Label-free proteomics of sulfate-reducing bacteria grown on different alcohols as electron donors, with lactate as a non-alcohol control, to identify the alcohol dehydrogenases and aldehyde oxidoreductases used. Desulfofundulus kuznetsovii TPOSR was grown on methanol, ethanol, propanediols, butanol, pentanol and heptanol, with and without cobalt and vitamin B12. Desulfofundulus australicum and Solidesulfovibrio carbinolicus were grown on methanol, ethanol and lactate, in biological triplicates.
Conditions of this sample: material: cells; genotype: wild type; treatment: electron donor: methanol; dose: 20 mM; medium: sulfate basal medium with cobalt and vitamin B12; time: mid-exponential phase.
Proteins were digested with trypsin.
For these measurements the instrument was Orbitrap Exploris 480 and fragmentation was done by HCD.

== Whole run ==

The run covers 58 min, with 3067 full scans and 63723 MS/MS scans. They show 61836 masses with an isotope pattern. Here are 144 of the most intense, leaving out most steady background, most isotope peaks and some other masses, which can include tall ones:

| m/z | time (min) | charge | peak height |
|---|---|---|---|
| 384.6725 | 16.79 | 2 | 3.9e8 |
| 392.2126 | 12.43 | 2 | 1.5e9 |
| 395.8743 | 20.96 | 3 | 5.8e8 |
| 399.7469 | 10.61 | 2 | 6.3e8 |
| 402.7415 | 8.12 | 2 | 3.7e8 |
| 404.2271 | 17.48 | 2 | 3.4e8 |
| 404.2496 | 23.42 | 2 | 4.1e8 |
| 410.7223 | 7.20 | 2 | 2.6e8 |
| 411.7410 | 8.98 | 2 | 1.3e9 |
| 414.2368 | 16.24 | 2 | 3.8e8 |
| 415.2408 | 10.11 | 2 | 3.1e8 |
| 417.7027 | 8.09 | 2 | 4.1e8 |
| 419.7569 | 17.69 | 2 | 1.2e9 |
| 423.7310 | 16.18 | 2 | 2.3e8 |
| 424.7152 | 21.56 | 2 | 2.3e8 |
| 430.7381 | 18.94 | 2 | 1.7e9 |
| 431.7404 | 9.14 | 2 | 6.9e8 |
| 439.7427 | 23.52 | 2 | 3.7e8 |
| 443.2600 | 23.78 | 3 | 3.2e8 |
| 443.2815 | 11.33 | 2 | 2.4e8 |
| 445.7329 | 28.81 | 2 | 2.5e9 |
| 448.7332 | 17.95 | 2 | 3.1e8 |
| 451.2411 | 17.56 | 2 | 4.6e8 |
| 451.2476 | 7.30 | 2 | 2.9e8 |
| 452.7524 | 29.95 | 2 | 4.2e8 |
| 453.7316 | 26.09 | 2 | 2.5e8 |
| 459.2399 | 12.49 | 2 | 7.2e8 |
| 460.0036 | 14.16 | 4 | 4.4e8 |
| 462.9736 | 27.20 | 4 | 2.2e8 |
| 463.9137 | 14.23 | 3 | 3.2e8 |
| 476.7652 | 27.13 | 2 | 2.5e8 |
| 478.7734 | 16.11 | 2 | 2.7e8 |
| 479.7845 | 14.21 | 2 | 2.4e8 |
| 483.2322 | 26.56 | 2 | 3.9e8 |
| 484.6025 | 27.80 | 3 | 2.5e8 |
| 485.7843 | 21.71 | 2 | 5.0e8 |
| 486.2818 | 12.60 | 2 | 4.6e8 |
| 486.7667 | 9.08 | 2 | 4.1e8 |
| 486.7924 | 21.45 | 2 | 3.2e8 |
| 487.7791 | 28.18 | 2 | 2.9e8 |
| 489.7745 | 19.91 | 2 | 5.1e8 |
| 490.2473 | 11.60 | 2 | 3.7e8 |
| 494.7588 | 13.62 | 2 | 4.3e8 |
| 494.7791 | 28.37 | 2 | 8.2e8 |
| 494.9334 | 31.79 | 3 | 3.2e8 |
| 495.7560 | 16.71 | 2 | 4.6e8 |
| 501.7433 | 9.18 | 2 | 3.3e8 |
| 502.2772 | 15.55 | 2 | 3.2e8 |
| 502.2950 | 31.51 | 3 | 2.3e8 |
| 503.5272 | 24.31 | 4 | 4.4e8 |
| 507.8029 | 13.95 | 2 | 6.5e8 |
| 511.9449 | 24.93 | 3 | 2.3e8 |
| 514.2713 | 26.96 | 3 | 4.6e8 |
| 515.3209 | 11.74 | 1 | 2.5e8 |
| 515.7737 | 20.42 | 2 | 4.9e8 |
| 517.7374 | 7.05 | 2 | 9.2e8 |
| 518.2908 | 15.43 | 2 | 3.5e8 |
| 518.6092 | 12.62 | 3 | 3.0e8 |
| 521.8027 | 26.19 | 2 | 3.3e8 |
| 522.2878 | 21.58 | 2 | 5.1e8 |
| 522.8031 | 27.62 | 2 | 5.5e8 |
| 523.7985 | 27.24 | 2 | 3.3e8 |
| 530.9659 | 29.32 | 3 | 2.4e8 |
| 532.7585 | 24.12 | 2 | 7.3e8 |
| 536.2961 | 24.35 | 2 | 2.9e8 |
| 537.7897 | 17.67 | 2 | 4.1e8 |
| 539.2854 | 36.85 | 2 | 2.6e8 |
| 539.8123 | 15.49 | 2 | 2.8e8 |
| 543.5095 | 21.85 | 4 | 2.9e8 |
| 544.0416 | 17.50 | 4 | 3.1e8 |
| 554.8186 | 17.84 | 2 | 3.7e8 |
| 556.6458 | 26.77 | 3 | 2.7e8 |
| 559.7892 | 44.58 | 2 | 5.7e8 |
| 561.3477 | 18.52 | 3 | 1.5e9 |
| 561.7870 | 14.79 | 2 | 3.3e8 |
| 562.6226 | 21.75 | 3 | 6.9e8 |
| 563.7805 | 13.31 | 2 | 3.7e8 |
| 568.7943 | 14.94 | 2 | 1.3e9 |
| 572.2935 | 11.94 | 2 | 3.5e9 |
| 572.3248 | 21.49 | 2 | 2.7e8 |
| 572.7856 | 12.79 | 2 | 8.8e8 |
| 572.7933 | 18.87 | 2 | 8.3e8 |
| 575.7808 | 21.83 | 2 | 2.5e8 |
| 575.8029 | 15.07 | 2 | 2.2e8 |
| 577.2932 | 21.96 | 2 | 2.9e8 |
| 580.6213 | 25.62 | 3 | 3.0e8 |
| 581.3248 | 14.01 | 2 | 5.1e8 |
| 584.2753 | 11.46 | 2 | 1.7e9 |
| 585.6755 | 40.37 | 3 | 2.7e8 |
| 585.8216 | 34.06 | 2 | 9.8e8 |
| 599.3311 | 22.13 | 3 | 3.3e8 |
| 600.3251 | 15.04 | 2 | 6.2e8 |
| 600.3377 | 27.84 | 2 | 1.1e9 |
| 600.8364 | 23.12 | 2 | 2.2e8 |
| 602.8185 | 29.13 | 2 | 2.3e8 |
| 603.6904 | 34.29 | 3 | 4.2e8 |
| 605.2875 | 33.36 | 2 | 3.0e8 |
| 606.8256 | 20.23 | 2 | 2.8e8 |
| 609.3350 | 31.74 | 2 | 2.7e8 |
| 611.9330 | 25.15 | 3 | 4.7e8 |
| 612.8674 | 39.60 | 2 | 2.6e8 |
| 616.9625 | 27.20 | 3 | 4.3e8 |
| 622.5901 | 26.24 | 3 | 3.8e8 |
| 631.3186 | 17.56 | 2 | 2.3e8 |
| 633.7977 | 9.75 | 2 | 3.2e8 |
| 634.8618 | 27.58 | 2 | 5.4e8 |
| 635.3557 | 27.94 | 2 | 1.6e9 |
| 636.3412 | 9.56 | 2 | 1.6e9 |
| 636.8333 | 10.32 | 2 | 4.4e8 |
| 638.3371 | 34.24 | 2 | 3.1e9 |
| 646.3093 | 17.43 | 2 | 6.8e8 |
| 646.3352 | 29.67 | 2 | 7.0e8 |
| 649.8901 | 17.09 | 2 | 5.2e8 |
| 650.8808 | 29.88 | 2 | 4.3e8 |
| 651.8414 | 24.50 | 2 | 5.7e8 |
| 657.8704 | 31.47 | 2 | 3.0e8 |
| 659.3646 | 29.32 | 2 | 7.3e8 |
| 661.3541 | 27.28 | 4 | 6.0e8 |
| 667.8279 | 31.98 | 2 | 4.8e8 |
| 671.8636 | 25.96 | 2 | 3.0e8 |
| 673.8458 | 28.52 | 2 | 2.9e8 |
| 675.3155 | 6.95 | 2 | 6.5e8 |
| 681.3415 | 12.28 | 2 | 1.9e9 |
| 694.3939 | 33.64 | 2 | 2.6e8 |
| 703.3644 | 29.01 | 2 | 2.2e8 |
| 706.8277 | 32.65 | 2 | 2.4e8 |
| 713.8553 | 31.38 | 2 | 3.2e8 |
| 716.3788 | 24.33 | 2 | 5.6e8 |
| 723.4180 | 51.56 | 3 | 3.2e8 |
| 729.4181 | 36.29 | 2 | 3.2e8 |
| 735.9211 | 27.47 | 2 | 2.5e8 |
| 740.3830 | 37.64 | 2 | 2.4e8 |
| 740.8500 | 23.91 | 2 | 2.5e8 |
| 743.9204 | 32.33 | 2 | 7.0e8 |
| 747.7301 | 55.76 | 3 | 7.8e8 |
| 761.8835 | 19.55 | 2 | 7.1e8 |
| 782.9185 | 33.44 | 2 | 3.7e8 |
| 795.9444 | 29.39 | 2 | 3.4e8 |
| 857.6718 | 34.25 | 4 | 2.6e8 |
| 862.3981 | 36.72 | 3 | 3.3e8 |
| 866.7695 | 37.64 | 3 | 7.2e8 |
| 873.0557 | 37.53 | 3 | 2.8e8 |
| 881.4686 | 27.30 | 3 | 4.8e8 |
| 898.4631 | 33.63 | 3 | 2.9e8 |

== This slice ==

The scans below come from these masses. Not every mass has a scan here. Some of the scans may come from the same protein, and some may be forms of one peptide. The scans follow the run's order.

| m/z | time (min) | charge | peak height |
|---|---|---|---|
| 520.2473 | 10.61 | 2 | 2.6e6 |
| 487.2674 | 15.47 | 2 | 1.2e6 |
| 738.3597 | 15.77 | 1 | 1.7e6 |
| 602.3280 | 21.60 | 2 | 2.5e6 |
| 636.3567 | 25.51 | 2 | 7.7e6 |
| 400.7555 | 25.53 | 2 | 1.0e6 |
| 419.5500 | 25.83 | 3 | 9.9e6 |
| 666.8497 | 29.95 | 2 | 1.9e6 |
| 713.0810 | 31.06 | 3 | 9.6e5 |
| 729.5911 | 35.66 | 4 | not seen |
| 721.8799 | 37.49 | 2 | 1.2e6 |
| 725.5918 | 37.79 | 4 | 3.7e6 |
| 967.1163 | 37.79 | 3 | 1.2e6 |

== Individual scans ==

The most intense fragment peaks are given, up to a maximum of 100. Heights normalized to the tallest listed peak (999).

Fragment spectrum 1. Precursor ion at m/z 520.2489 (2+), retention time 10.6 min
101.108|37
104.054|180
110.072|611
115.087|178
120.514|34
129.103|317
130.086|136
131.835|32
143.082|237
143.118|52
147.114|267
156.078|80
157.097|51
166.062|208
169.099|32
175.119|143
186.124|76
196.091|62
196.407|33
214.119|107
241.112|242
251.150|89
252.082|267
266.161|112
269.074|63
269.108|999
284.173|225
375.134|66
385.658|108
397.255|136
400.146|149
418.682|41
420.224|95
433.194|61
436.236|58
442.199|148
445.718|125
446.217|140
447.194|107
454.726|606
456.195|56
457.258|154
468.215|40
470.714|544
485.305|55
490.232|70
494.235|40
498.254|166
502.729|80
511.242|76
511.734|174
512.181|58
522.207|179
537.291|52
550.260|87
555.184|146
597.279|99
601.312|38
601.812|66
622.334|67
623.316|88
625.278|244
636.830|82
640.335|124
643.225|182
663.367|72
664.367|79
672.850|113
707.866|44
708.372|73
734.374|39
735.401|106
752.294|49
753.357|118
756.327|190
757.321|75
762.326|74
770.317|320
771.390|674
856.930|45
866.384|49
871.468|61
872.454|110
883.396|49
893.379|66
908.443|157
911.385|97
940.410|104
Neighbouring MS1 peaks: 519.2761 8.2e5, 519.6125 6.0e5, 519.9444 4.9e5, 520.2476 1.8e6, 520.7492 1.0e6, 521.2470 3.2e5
Peptide call: MHMQDLHK
Posterior probability: 0.99
Marked peaks: imm. K at 101.108; imm. M at 104.054; imm. H at 110.072; y1-H2O at 129.103; y1-NH3 at 130.086; y1 at 147.114; a2 at 241.112; int(LH) at 251.150; y2-H2O at 266.161; b2 at 269.108; y2 at 284.173; int(MQD) at 375.134; y3 at 397.255; b3 at 400.146; y7-H2O(2+) at 445.718; y7-NH3(2+) at 446.217; b7(2+) at 447.194; y7(2+) at 454.726; int(QDLH) at 494.235; precursor-H2O(2+) at 511.242; precursor-NH3(2+) at 511.734; y5-H2O at 622.334; y5-NH3 at 623.316; y5 at 640.335; b5 at 643.225; b6 at 756.327; y6 at 771.390; b7 at 893.379; y7 at 908.443

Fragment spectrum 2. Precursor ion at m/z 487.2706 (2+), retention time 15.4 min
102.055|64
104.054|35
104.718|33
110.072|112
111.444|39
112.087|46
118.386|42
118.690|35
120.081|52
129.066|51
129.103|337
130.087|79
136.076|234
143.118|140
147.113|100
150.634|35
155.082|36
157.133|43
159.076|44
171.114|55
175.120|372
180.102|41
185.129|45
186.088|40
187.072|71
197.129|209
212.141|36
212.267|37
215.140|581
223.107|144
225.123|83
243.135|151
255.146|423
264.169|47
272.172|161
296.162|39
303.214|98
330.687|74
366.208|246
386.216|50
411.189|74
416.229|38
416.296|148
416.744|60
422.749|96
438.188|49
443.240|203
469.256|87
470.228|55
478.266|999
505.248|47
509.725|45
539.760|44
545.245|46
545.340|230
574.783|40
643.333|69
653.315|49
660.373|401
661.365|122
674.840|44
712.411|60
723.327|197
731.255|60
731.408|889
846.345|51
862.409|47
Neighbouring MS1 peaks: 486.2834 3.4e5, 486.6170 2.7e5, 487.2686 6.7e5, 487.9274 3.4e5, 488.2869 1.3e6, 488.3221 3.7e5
Peptide call: ELADELKR
Posterior probability: 0.99
Marked peaks: a1 at 102.055; imm. R-NH3 at 112.087; int(LA-CO) at 157.133; int(AD-CO) at 159.076; y1 at 175.120; int(LA) at 185.129; int(AD) at 187.072; a2 at 215.140; b2-H2O at 225.123; b2 at 243.135; y4-H2O(2+) at 264.169; b3-H2O at 296.162; y2 at 303.214; y5(2+) at 330.687; y6(2+) at 366.208; b4-H2O at 411.189; y3 at 416.296; y7(2+) at 422.749; precursor-H2O(2+) at 478.266; y4 at 545.340; y5-NH3 at 643.333; b6-H2O at 653.315; y5 at 660.373; y6 at 731.408

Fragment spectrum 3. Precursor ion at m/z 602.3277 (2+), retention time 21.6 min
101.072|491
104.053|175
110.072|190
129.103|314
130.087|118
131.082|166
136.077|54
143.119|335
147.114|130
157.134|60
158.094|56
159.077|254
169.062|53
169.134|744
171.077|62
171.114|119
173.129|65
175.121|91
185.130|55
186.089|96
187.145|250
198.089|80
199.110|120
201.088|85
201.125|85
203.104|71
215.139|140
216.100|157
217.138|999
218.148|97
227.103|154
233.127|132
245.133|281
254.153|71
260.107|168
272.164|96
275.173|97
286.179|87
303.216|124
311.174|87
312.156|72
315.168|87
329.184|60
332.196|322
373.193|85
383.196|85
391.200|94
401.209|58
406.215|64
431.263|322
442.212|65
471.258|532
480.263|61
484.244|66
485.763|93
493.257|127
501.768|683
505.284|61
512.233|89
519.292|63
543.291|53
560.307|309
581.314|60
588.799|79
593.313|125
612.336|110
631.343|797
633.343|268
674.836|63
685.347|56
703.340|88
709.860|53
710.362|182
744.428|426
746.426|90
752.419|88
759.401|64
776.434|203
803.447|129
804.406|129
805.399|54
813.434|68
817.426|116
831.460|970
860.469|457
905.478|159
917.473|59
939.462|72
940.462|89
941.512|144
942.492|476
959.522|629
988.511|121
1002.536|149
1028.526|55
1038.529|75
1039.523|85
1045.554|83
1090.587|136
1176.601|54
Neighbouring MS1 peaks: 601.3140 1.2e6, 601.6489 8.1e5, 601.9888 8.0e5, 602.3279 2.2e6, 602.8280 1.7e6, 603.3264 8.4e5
Peptide call: LMQSLAEVNAK
Posterior probability: 0.99
Marked peaks: imm. Q at 101.072; imm. M at 104.053; y1-H2O at 129.103; y1-NH3 at 130.087; y1 at 147.114; int(LA-CO) at 157.134; int(NA-CO) at 158.094; int(LA) at 185.130; int(NA) at 186.089; int(QS-H2O) at 198.089; int(AE) at 201.088; y2-NH3 at 201.125; int(QS) at 216.100; a2 at 217.138; y2 at 218.148; b2 at 245.133; int(MQ) at 260.107; int(QSL-H2O) at 311.174; y3-NH3 at 315.168; int(QSL) at 329.184; y3 at 332.196; b3 at 373.193; y4 at 431.263; b4-H2O at 442.212; y9-H2O(2+) at 471.258; y9(2+) at 480.263; y5 at 560.307; y6 at 631.343; y7 at 744.428; y8 at 831.460; y9-H2O at 941.512; y9-NH3 at 942.492; y9 at 959.522; b10-H2O at 1039.523
Probable co-eluting peptide: GITIATAHVEYQTDKR/3 at m/z 601.66, with b2 at 171.114; y1 at 175.121; b3 at 272.164; y2 at 303.216; y4 at 519.292; y7 at 939.462; y8 at 1038.529

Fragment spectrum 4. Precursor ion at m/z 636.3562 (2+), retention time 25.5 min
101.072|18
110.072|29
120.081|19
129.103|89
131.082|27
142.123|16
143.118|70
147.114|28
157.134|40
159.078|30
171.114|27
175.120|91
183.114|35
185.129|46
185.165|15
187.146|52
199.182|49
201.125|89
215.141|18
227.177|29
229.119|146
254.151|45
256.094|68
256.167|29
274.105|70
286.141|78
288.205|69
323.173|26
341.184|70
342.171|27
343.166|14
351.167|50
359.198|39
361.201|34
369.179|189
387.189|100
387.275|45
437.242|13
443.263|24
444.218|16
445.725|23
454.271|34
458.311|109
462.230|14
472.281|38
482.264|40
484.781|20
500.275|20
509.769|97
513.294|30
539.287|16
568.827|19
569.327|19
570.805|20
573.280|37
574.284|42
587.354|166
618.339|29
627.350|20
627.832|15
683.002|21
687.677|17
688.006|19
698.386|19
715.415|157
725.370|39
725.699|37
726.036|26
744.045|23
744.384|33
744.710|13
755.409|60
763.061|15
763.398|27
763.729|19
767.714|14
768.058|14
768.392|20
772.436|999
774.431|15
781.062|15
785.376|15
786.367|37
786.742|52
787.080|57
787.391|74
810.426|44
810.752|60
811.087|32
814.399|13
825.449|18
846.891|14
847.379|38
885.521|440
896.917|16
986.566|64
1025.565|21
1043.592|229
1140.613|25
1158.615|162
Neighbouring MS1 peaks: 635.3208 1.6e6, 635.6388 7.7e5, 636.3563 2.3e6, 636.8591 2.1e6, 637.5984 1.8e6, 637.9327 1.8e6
Peptide call: LDGTLGQEAVLR
Posterior probability: 0.99
Marked peaks: imm. Q at 101.072; int(GT-CO) at 131.082; int(LG-CO) at 143.118; int(GT) at 159.078; int(LG) at 171.114; y1 at 175.120; int(TL-CO) at 187.146; a2 at 201.125; int(TL) at 215.141; b2 at 229.119; int(DGT-H2O) at 256.094; int(DGT) at 274.105; b3 at 286.141; y2 at 288.205; a4 at 359.198; b4-H2O at 369.179; b4 at 387.189; y3 at 387.275; y8(2+) at 443.263; y4 at 458.311; a5 at 472.281; b5-H2O at 482.264; y9-H2O(2+) at 484.781; b5 at 500.275; y10-H2O(2+) at 513.294; b6-H2O at 539.287; y11-H2O(2+) at 570.805; y5 at 587.354; precursor-H2O(2+) at 627.350; y6-NH3 at 698.386; y6 at 715.415; y7-NH3 at 755.409; y7 at 772.436; b8 at 814.399; y8 at 885.521; y9 at 986.566; y10 at 1043.592; y11-H2O at 1140.613; y11 at 1158.615

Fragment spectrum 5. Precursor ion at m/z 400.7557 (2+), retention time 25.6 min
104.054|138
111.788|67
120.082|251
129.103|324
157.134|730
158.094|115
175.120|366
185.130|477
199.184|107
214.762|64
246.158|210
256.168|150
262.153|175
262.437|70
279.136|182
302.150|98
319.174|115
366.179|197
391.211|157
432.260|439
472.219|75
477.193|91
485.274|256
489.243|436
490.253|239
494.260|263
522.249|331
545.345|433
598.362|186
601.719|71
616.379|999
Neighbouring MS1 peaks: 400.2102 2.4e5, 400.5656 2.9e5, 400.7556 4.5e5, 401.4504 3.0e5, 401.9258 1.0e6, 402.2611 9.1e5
Peptide call: ALALLSGR
Posterior probability: 0.85
Marked peaks: a2 at 157.134; y1-NH3 at 158.094; y1 at 175.120; b2 at 185.130; b3 at 256.168; y3-NH3 at 302.150; y3 at 319.174; y4 at 432.260; y5 at 545.345; y6 at 616.379

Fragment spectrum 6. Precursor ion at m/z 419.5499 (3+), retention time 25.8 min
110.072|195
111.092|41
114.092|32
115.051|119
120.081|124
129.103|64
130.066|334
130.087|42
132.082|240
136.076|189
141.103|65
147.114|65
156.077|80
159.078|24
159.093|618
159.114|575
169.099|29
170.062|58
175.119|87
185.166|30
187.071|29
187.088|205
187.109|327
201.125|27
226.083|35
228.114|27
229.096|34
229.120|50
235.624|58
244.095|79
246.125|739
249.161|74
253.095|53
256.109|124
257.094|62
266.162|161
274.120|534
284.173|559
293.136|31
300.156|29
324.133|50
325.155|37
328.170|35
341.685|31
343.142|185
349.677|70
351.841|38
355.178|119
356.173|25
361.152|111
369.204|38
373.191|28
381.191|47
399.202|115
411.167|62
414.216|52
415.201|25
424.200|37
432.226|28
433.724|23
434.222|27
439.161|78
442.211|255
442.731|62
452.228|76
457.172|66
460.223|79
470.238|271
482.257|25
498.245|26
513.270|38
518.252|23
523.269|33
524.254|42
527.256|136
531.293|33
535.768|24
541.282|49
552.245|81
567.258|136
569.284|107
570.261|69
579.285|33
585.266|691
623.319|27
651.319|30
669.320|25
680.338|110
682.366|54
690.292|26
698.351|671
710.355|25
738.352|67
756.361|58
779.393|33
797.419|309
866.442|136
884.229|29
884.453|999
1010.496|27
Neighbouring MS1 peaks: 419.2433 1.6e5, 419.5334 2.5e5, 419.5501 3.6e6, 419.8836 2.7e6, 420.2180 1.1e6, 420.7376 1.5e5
Peptide call: VSWSVLDADHK
Posterior probability: 0.99
Marked peaks: imm. H at 110.072; y1-H2O at 129.103; y1-NH3 at 130.087; y1 at 147.114; int(DA-CO) at 159.078; imm. W at 159.093; a2 at 159.114; b2-H2O at 169.099; int(DA) at 187.071; b2 at 187.109; int(LD-CO) at 201.125; int(LD) at 229.120; y4(2+) at 235.624; int(SW-CO) at 246.125; int(DH) at 253.095; int(SW-H2O) at 256.109; y2-H2O at 266.162; int(SW) at 274.120; y2 at 284.173; y5(2+) at 293.136; int(LDA) at 300.156; int(ADH) at 324.133; int(SWS-H2O) at 343.142; y6(2+) at 349.677; b3-H2O at 355.178; int(SWS) at 361.152; b3 at 373.191; y3-H2O at 381.191; y3 at 399.202; a4 at 432.226; y8-H2O(2+) at 433.724; y8-NH3(2+) at 434.222; int(DADH) at 439.161; b4-H2O at 442.211; y8(2+) at 442.731; y4-H2O at 452.228; b4 at 460.223; y4 at 470.238; y9-NH3(2+) at 527.256; y9(2+) at 535.768; b5-H2O at 541.282; y5-H2O at 567.258; y10(2+) at 579.285; y5 at 585.266; y6-H2O at 680.338; y6 at 698.351; y7 at 797.419; y8-H2O at 866.442; y8 at 884.453

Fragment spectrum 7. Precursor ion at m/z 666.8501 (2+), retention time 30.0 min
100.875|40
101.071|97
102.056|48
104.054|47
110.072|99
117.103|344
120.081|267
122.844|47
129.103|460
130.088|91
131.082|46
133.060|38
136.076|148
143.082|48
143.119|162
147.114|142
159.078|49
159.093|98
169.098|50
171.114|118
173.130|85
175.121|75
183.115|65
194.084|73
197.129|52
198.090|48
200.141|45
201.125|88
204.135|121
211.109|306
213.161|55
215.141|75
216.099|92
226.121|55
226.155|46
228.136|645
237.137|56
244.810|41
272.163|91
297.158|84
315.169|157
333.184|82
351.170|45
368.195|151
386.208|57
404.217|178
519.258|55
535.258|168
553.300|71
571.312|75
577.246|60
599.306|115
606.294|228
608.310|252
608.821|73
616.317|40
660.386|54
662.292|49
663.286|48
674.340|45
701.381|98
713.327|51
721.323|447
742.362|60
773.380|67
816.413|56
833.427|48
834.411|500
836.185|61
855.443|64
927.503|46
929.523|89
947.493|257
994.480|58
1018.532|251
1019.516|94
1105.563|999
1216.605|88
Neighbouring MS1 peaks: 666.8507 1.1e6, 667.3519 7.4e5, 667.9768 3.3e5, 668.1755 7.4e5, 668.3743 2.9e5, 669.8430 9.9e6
Peptide call: VQSALLDAMAEGK
Posterior probability: 0.99
Marked peaks: imm. Q at 101.071; imm. E at 102.056; imm. M at 104.054; y1-H2O at 129.103; y1-NH3 at 130.088; int(SA-CO) at 131.082; y1 at 147.114; int(SA) at 159.078; int(QS-H2O) at 198.090; a2 at 200.141; y2 at 204.135; b2-NH3 at 211.109; int(QS) at 216.099; b2 at 228.136; int(SAL) at 272.163; b3-H2O at 297.158; b3 at 315.169; b4-H2O at 368.195; b4 at 386.208; y4 at 404.217; y5 at 535.258; y6 at 606.294; y12-H2O(2+) at 608.310; y7 at 721.323; y8 at 834.411; y9 at 947.493; y10 at 1018.532; y11 at 1105.563; y12-NH3 at 1216.605

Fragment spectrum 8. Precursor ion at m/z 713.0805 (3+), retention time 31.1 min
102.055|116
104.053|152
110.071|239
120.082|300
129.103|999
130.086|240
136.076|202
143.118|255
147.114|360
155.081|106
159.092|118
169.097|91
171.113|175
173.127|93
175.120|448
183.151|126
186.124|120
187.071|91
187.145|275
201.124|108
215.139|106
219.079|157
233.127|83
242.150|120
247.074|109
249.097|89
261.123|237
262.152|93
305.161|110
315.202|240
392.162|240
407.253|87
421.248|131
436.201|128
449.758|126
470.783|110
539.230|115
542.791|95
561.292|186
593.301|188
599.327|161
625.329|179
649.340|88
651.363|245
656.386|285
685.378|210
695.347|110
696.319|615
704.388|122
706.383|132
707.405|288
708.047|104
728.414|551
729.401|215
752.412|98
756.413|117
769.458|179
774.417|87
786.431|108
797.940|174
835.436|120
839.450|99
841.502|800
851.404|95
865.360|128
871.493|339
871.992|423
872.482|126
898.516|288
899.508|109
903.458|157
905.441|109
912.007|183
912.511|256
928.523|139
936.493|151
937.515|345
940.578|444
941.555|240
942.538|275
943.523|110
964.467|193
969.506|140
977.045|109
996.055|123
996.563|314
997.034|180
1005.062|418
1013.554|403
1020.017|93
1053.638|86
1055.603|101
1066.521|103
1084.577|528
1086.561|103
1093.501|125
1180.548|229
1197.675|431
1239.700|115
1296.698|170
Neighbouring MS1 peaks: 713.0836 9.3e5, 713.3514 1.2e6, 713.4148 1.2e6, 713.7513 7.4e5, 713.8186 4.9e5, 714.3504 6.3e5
Peptide call: KGPIFANIVLADEINRAPAK
Posterior probability: 0.99
Marked peaks: imm. E at 102.055; imm. F at 120.082; y1-H2O at 129.103; y1-NH3 at 130.086; y1 at 147.114; b2-NH3 at 169.097; b2 at 186.124; y2-NH3 at 201.124; y3 at 315.202; b8(2+) at 421.248; y8(2+) at 449.758; b9(2+) at 470.783; y10(2+) at 542.791; y11(2+) at 599.327; y6 at 656.386; precursor-NH3(3+) at 707.405; b7 at 728.414; y7 at 769.458; y15(2+) at 797.940; b8 at 841.502; y16(2+) at 871.493; y16(2+)+i at 871.992; y8 at 898.516; b17(2+) at 912.007; b17(2+)+i at 912.511; b9 at 940.578; b19(2+) at 996.055; y19-NH3(2+) at 996.563; y19(2+) at 1005.062; y9 at 1013.554; b10 at 1053.638; y10 at 1084.577; y11 at 1197.675; b12 at 1239.700

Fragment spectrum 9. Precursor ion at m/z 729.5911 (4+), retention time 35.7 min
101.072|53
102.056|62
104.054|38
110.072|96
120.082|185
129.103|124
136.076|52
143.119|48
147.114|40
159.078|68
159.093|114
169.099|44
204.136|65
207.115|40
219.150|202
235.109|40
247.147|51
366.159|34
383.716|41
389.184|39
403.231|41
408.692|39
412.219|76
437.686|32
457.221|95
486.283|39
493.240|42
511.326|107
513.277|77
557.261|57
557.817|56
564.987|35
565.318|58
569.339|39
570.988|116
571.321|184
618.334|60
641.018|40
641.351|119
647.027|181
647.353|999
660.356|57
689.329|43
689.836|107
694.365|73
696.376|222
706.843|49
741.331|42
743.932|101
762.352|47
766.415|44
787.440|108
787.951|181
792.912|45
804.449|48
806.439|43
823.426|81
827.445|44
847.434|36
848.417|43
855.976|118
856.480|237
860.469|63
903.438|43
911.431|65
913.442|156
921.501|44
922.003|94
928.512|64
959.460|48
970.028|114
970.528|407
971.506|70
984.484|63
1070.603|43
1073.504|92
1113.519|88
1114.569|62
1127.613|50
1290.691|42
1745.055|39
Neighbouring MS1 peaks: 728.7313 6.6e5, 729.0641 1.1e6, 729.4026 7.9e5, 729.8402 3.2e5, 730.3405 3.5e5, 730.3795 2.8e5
Peptide call: TGTNQM[+15.9949]HLAEFEQWIEAPHDNFQR
Posterior probability: 0.60
Marked peaks: imm. Q at 101.072; imm. E at 102.056; imm. M at 104.054; imm. H at 110.072; imm. F at 120.082; b2 at 159.078; imm. W at 159.093; y6(2+) at 408.692; y7(2+) at 457.221; y9(2+) at 557.261; y11(2+) at 706.843; y12-NH3(2+) at 762.352; y7 at 913.442; y8 at 984.484; y9 at 1113.519

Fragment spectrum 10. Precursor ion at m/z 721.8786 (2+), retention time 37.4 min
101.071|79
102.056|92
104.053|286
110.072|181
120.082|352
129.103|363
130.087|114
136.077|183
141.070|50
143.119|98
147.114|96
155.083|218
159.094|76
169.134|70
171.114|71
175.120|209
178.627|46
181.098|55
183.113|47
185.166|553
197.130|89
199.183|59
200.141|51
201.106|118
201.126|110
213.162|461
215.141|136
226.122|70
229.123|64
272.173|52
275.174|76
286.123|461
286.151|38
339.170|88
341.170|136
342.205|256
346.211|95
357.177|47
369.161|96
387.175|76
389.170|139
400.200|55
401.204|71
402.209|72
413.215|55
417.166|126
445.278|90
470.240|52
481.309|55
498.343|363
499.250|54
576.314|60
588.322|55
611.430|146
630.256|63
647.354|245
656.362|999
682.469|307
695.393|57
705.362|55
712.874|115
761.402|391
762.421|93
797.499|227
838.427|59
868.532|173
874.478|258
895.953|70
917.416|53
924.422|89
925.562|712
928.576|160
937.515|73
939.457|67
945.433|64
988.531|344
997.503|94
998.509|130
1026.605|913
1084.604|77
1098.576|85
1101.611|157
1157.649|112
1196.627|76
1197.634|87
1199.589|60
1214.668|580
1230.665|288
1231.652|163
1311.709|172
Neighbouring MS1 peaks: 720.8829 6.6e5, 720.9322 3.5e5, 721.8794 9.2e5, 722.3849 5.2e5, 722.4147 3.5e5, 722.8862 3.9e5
Peptide call: MPGMTGADALPLLR
Posterior probability: 0.90
Marked peaks: imm. M at 104.053; int(PG) at 155.083; y1 at 175.120; a2 at 201.106; b3 at 286.123; int(PGMT) at 387.175; a4 at 389.170; b4 at 417.166; y4-NH3 at 481.309; y4 at 498.343; y5 at 611.430; y13-H2O(2+) at 647.354; y13(2+) at 656.362; y6 at 682.469; precursor-H2O(2+) at 712.874; y7 at 797.499; y8 at 868.532; y9 at 925.562; b10 at 945.433; y10 at 1026.605; y11 at 1157.649; y12-NH3 at 1197.634; y12 at 1214.668; y13 at 1311.709
Probable co-eluting peptide: LVELNINAMVAGAK/2 at m/z 721.91, with y1 at 147.114; b2 at 213.162; y3 at 275.174; b3 at 342.205; y4 at 346.211; y5 at 445.278; y8 at 761.402; y10 at 988.531; y12 at 1230.665

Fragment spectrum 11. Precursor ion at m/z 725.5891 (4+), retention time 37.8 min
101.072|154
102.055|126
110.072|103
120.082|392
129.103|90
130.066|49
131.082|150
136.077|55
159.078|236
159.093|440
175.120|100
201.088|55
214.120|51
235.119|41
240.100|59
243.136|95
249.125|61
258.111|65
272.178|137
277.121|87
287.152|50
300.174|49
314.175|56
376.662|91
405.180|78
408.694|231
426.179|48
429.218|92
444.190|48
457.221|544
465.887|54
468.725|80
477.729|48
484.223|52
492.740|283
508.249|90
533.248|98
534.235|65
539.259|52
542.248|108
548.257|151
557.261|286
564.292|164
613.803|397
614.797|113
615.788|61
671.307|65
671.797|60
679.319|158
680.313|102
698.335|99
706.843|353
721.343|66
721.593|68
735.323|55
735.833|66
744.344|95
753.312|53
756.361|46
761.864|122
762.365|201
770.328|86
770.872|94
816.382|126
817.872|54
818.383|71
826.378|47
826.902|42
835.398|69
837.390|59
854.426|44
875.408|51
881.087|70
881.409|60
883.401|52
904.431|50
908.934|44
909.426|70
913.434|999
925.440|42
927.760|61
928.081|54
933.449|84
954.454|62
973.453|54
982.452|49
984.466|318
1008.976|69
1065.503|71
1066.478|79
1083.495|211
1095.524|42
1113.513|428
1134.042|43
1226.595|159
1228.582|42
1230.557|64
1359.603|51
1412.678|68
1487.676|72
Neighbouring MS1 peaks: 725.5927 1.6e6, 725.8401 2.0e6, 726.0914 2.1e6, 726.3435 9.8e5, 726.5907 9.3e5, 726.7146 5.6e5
Peptide call: TGTNQMHLAEFEQWIEAPHDNFQR
Posterior probability: 0.99
Marked peaks: imm. Q at 101.072; imm. E at 102.055; imm. H at 110.072; imm. F at 120.082; a2 at 131.082; b2 at 159.078; imm. W at 159.093; y1 at 175.120; int(AE) at 201.088; int(PH) at 235.119; int(EQ-H2O) at 240.100; int(IE) at 243.136; int(EF-CO) at 249.125; int(EQ) at 258.111; int(WI-CO) at 272.178; int(EF) at 277.121; int(WI) at 300.174; int(LAE) at 314.175; b7-H2O(2+) at 376.662; int(FEQ) at 405.180; y6(2+) at 408.694; int(EQW-H2O) at 426.179; int(WIE) at 429.218; int(EQW) at 444.190; y7(2+) at 457.221; b9-H2O(2+) at 468.725; b9(2+) at 477.729; b5-H2O at 484.223; y8(2+) at 492.740; b10-H2O(2+) at 533.248; b10(2+) at 542.248; y9-H2O(2+) at 548.257; y9(2+) at 557.261; y4 at 564.292; y10(2+) at 613.803; b11(2+) at 615.788; b12-H2O(2+) at 671.307; b12-NH3(2+) at 671.797; y5 at 679.319; b12(2+) at 680.313; y11-NH3(2+) at 698.335; y11(2+) at 706.843; precursor-NH3(4+) at 721.343; precursor-NH3(4+)+i at 721.593; b13-H2O(2+) at 735.323; b13-NH3(2+) at 735.833; b13(2+) at 744.344; b7-NH3 at 753.312; y18(3+) at 756.361; y12-H2O(2+) at 761.864; y12-NH3(2+) at 762.365; b7 at 770.328; y12(2+) at 770.872; y6 at 816.382; y13-H2O(2+) at 826.378; y13(2+) at 835.398; y14(2+) at 908.934; y7 at 913.434; b9 at 954.454; y15(2+) at 973.453; y8 at 984.466; y16(2+) at 1008.976; y17(2+) at 1065.503; b10-NH3 at 1066.478; b10 at 1083.495; y9 at 1113.513; y18(2+) at 1134.042; y10 at 1226.595; b11 at 1230.557; b12 at 1359.603; y11 at 1412.678; b13 at 1487.676

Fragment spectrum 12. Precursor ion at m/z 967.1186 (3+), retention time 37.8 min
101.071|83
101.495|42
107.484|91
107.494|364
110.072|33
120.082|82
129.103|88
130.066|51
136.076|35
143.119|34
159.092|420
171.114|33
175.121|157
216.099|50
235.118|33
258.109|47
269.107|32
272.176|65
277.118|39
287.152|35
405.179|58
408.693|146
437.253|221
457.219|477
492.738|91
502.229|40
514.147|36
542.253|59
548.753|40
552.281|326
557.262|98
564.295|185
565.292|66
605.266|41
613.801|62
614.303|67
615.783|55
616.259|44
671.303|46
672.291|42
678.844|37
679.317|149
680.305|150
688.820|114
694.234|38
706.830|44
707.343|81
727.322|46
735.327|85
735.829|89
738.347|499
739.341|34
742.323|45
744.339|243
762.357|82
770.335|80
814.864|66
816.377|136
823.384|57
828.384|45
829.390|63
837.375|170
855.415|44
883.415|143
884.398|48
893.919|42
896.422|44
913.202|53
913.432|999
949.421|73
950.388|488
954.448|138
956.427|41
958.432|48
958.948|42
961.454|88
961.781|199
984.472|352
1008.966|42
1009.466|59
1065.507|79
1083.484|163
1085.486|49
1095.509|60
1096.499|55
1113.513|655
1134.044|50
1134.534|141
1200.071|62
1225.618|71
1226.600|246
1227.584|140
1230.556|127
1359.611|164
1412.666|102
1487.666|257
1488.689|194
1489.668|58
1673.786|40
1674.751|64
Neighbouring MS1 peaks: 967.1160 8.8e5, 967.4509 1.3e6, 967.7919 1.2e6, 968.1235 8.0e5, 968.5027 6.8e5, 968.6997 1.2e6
Same neutral mass as scan 11, at another charge and at about the same time. The peaks in common include scan 11's y9(2+), y10, y10(2+), y11, y11(2+), y16(2+), y17(2+) and y18(2+).
Peptide call: TGTNQMHLAEFEQWIEAPHDNFQR
Posterior probability: 0.99
Marked peaks: imm. Q at 101.071; imm. H at 110.072; imm. F at 120.082; imm. W at 159.092; y1 at 175.121; int(TN) at 216.099; int(PH) at 235.118; int(EQ) at 258.109; int(MH) at 269.107; int(EF) at 277.118; int(FEQ) at 405.179; y6(2+) at 408.693; y7(2+) at 457.219; y8(2+) at 492.738; b5 at 502.229; b10(2+) at 542.253; y9-NH3(2+) at 548.753; y9(2+) at 557.262; y4 at 564.295; y10(2+) at 613.801; y10(2+)+i at 614.303; b11(2+) at 615.783; b12-H2O(2+) at 671.303; y5 at 679.317; b12(2+) at 680.305; y11(2+) at 706.830; b13-H2O(2+) at 735.327; b13-NH3(2+) at 735.829; b13(2+) at 744.339; y12-NH3(2+) at 762.357; b7 at 770.335; y6 at 816.377; b14(2+) at 837.375; a8 at 855.415; b8 at 883.415; b15(2+) at 893.919; y7 at 913.432; b16-H2O(2+) at 949.421; b9 at 954.448; b16(2+) at 958.432; precursor-NH3(3+) at 961.454; precursor-NH3(3+)+i at 961.781; y8 at 984.472; y16(2+) at 1008.966; y16(2+)+i at 1009.466; y17(2+) at 1065.507; b10 at 1083.484; y9-H2O at 1095.509; y9-NH3 at 1096.499; y9 at 1113.513; y18(2+) at 1134.044; y10 at 1226.600; b11 at 1230.556; b12 at 1359.611; y11 at 1412.666; b13 at 1487.666

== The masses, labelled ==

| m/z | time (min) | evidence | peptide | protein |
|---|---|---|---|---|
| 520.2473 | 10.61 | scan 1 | MHMQDLHK | Uncharacterized protein (A0A4P6HHI3) |
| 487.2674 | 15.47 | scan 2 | ELADELKR | Uncharacterized protein (A0A4P6I5D8) |
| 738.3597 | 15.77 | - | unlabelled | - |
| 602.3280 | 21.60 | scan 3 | LMQSLAEVNAK | Uncharacterized protein (A0A4P6HHI3) |
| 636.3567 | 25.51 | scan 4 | LDGTLGQEAVLR | ABC-type transport auxiliary lipoprotein component domain-containing protein (A0A4P6HZA6) |
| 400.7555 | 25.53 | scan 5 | ALALLSGR | ATPase (A0A4P6HJA5) |
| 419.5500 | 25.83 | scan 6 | VSWSVLDADHK | ABC-type transport auxiliary lipoprotein component domain-containing protein (A0A4P6HZA6) |
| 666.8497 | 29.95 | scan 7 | VQSALLDAMAEGK | ATPase (A0A4P6HJA5) |
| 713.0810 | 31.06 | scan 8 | KGPIFANIVLADEINRAPAK | ATPase (A0A4P6HJA5) |
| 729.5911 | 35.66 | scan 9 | TGTNQM[+15.9949]HLAEFEQWIEAPHDNFQR (uncertain) | ABC-type transport auxiliary lipoprotein component domain-containing protein (A0A4P6HZA6), if the peptide is right |
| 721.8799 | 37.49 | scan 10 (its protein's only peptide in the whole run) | MPGMTGADALPLLR | Response regulator (A0A4P6HNX1) (rests on one peptide) |
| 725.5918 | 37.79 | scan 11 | TGTNQMHLAEFEQWIEAPHDNFQR | ABC-type transport auxiliary lipoprotein component domain-containing protein (A0A4P6HZA6) |
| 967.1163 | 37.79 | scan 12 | TGTNQMHLAEFEQWIEAPHDNFQR | ABC-type transport auxiliary lipoprotein component domain-containing protein (A0A4P6HZA6) |

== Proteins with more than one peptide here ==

- Scans 1 and 3: 2 peptides of Uncharacterized protein (C3Y92_04715, A0A4P6HHI3, Solidesulfovibrio carbinolicus). These scans cover residues 1-19 of its 86 residues.
- Scans 4, 6, 11 and 12: 3 peptides of ABC-type transport auxiliary lipoprotein component domain-containing protein (C3Y92_05465, A0A4P6HZA6, Solidesulfovibrio carbinolicus). These scans cover residues 76-99 and 136-158 of its 201 residues. Scan 9 may belong here too.
- Scans 5, 7 and 8: 3 peptides of ATPase (C3Y92_04470, A0A4P6HJA5, Solidesulfovibrio carbinolicus). These scans cover residues 101-133 and 270-277 of its 324 residues.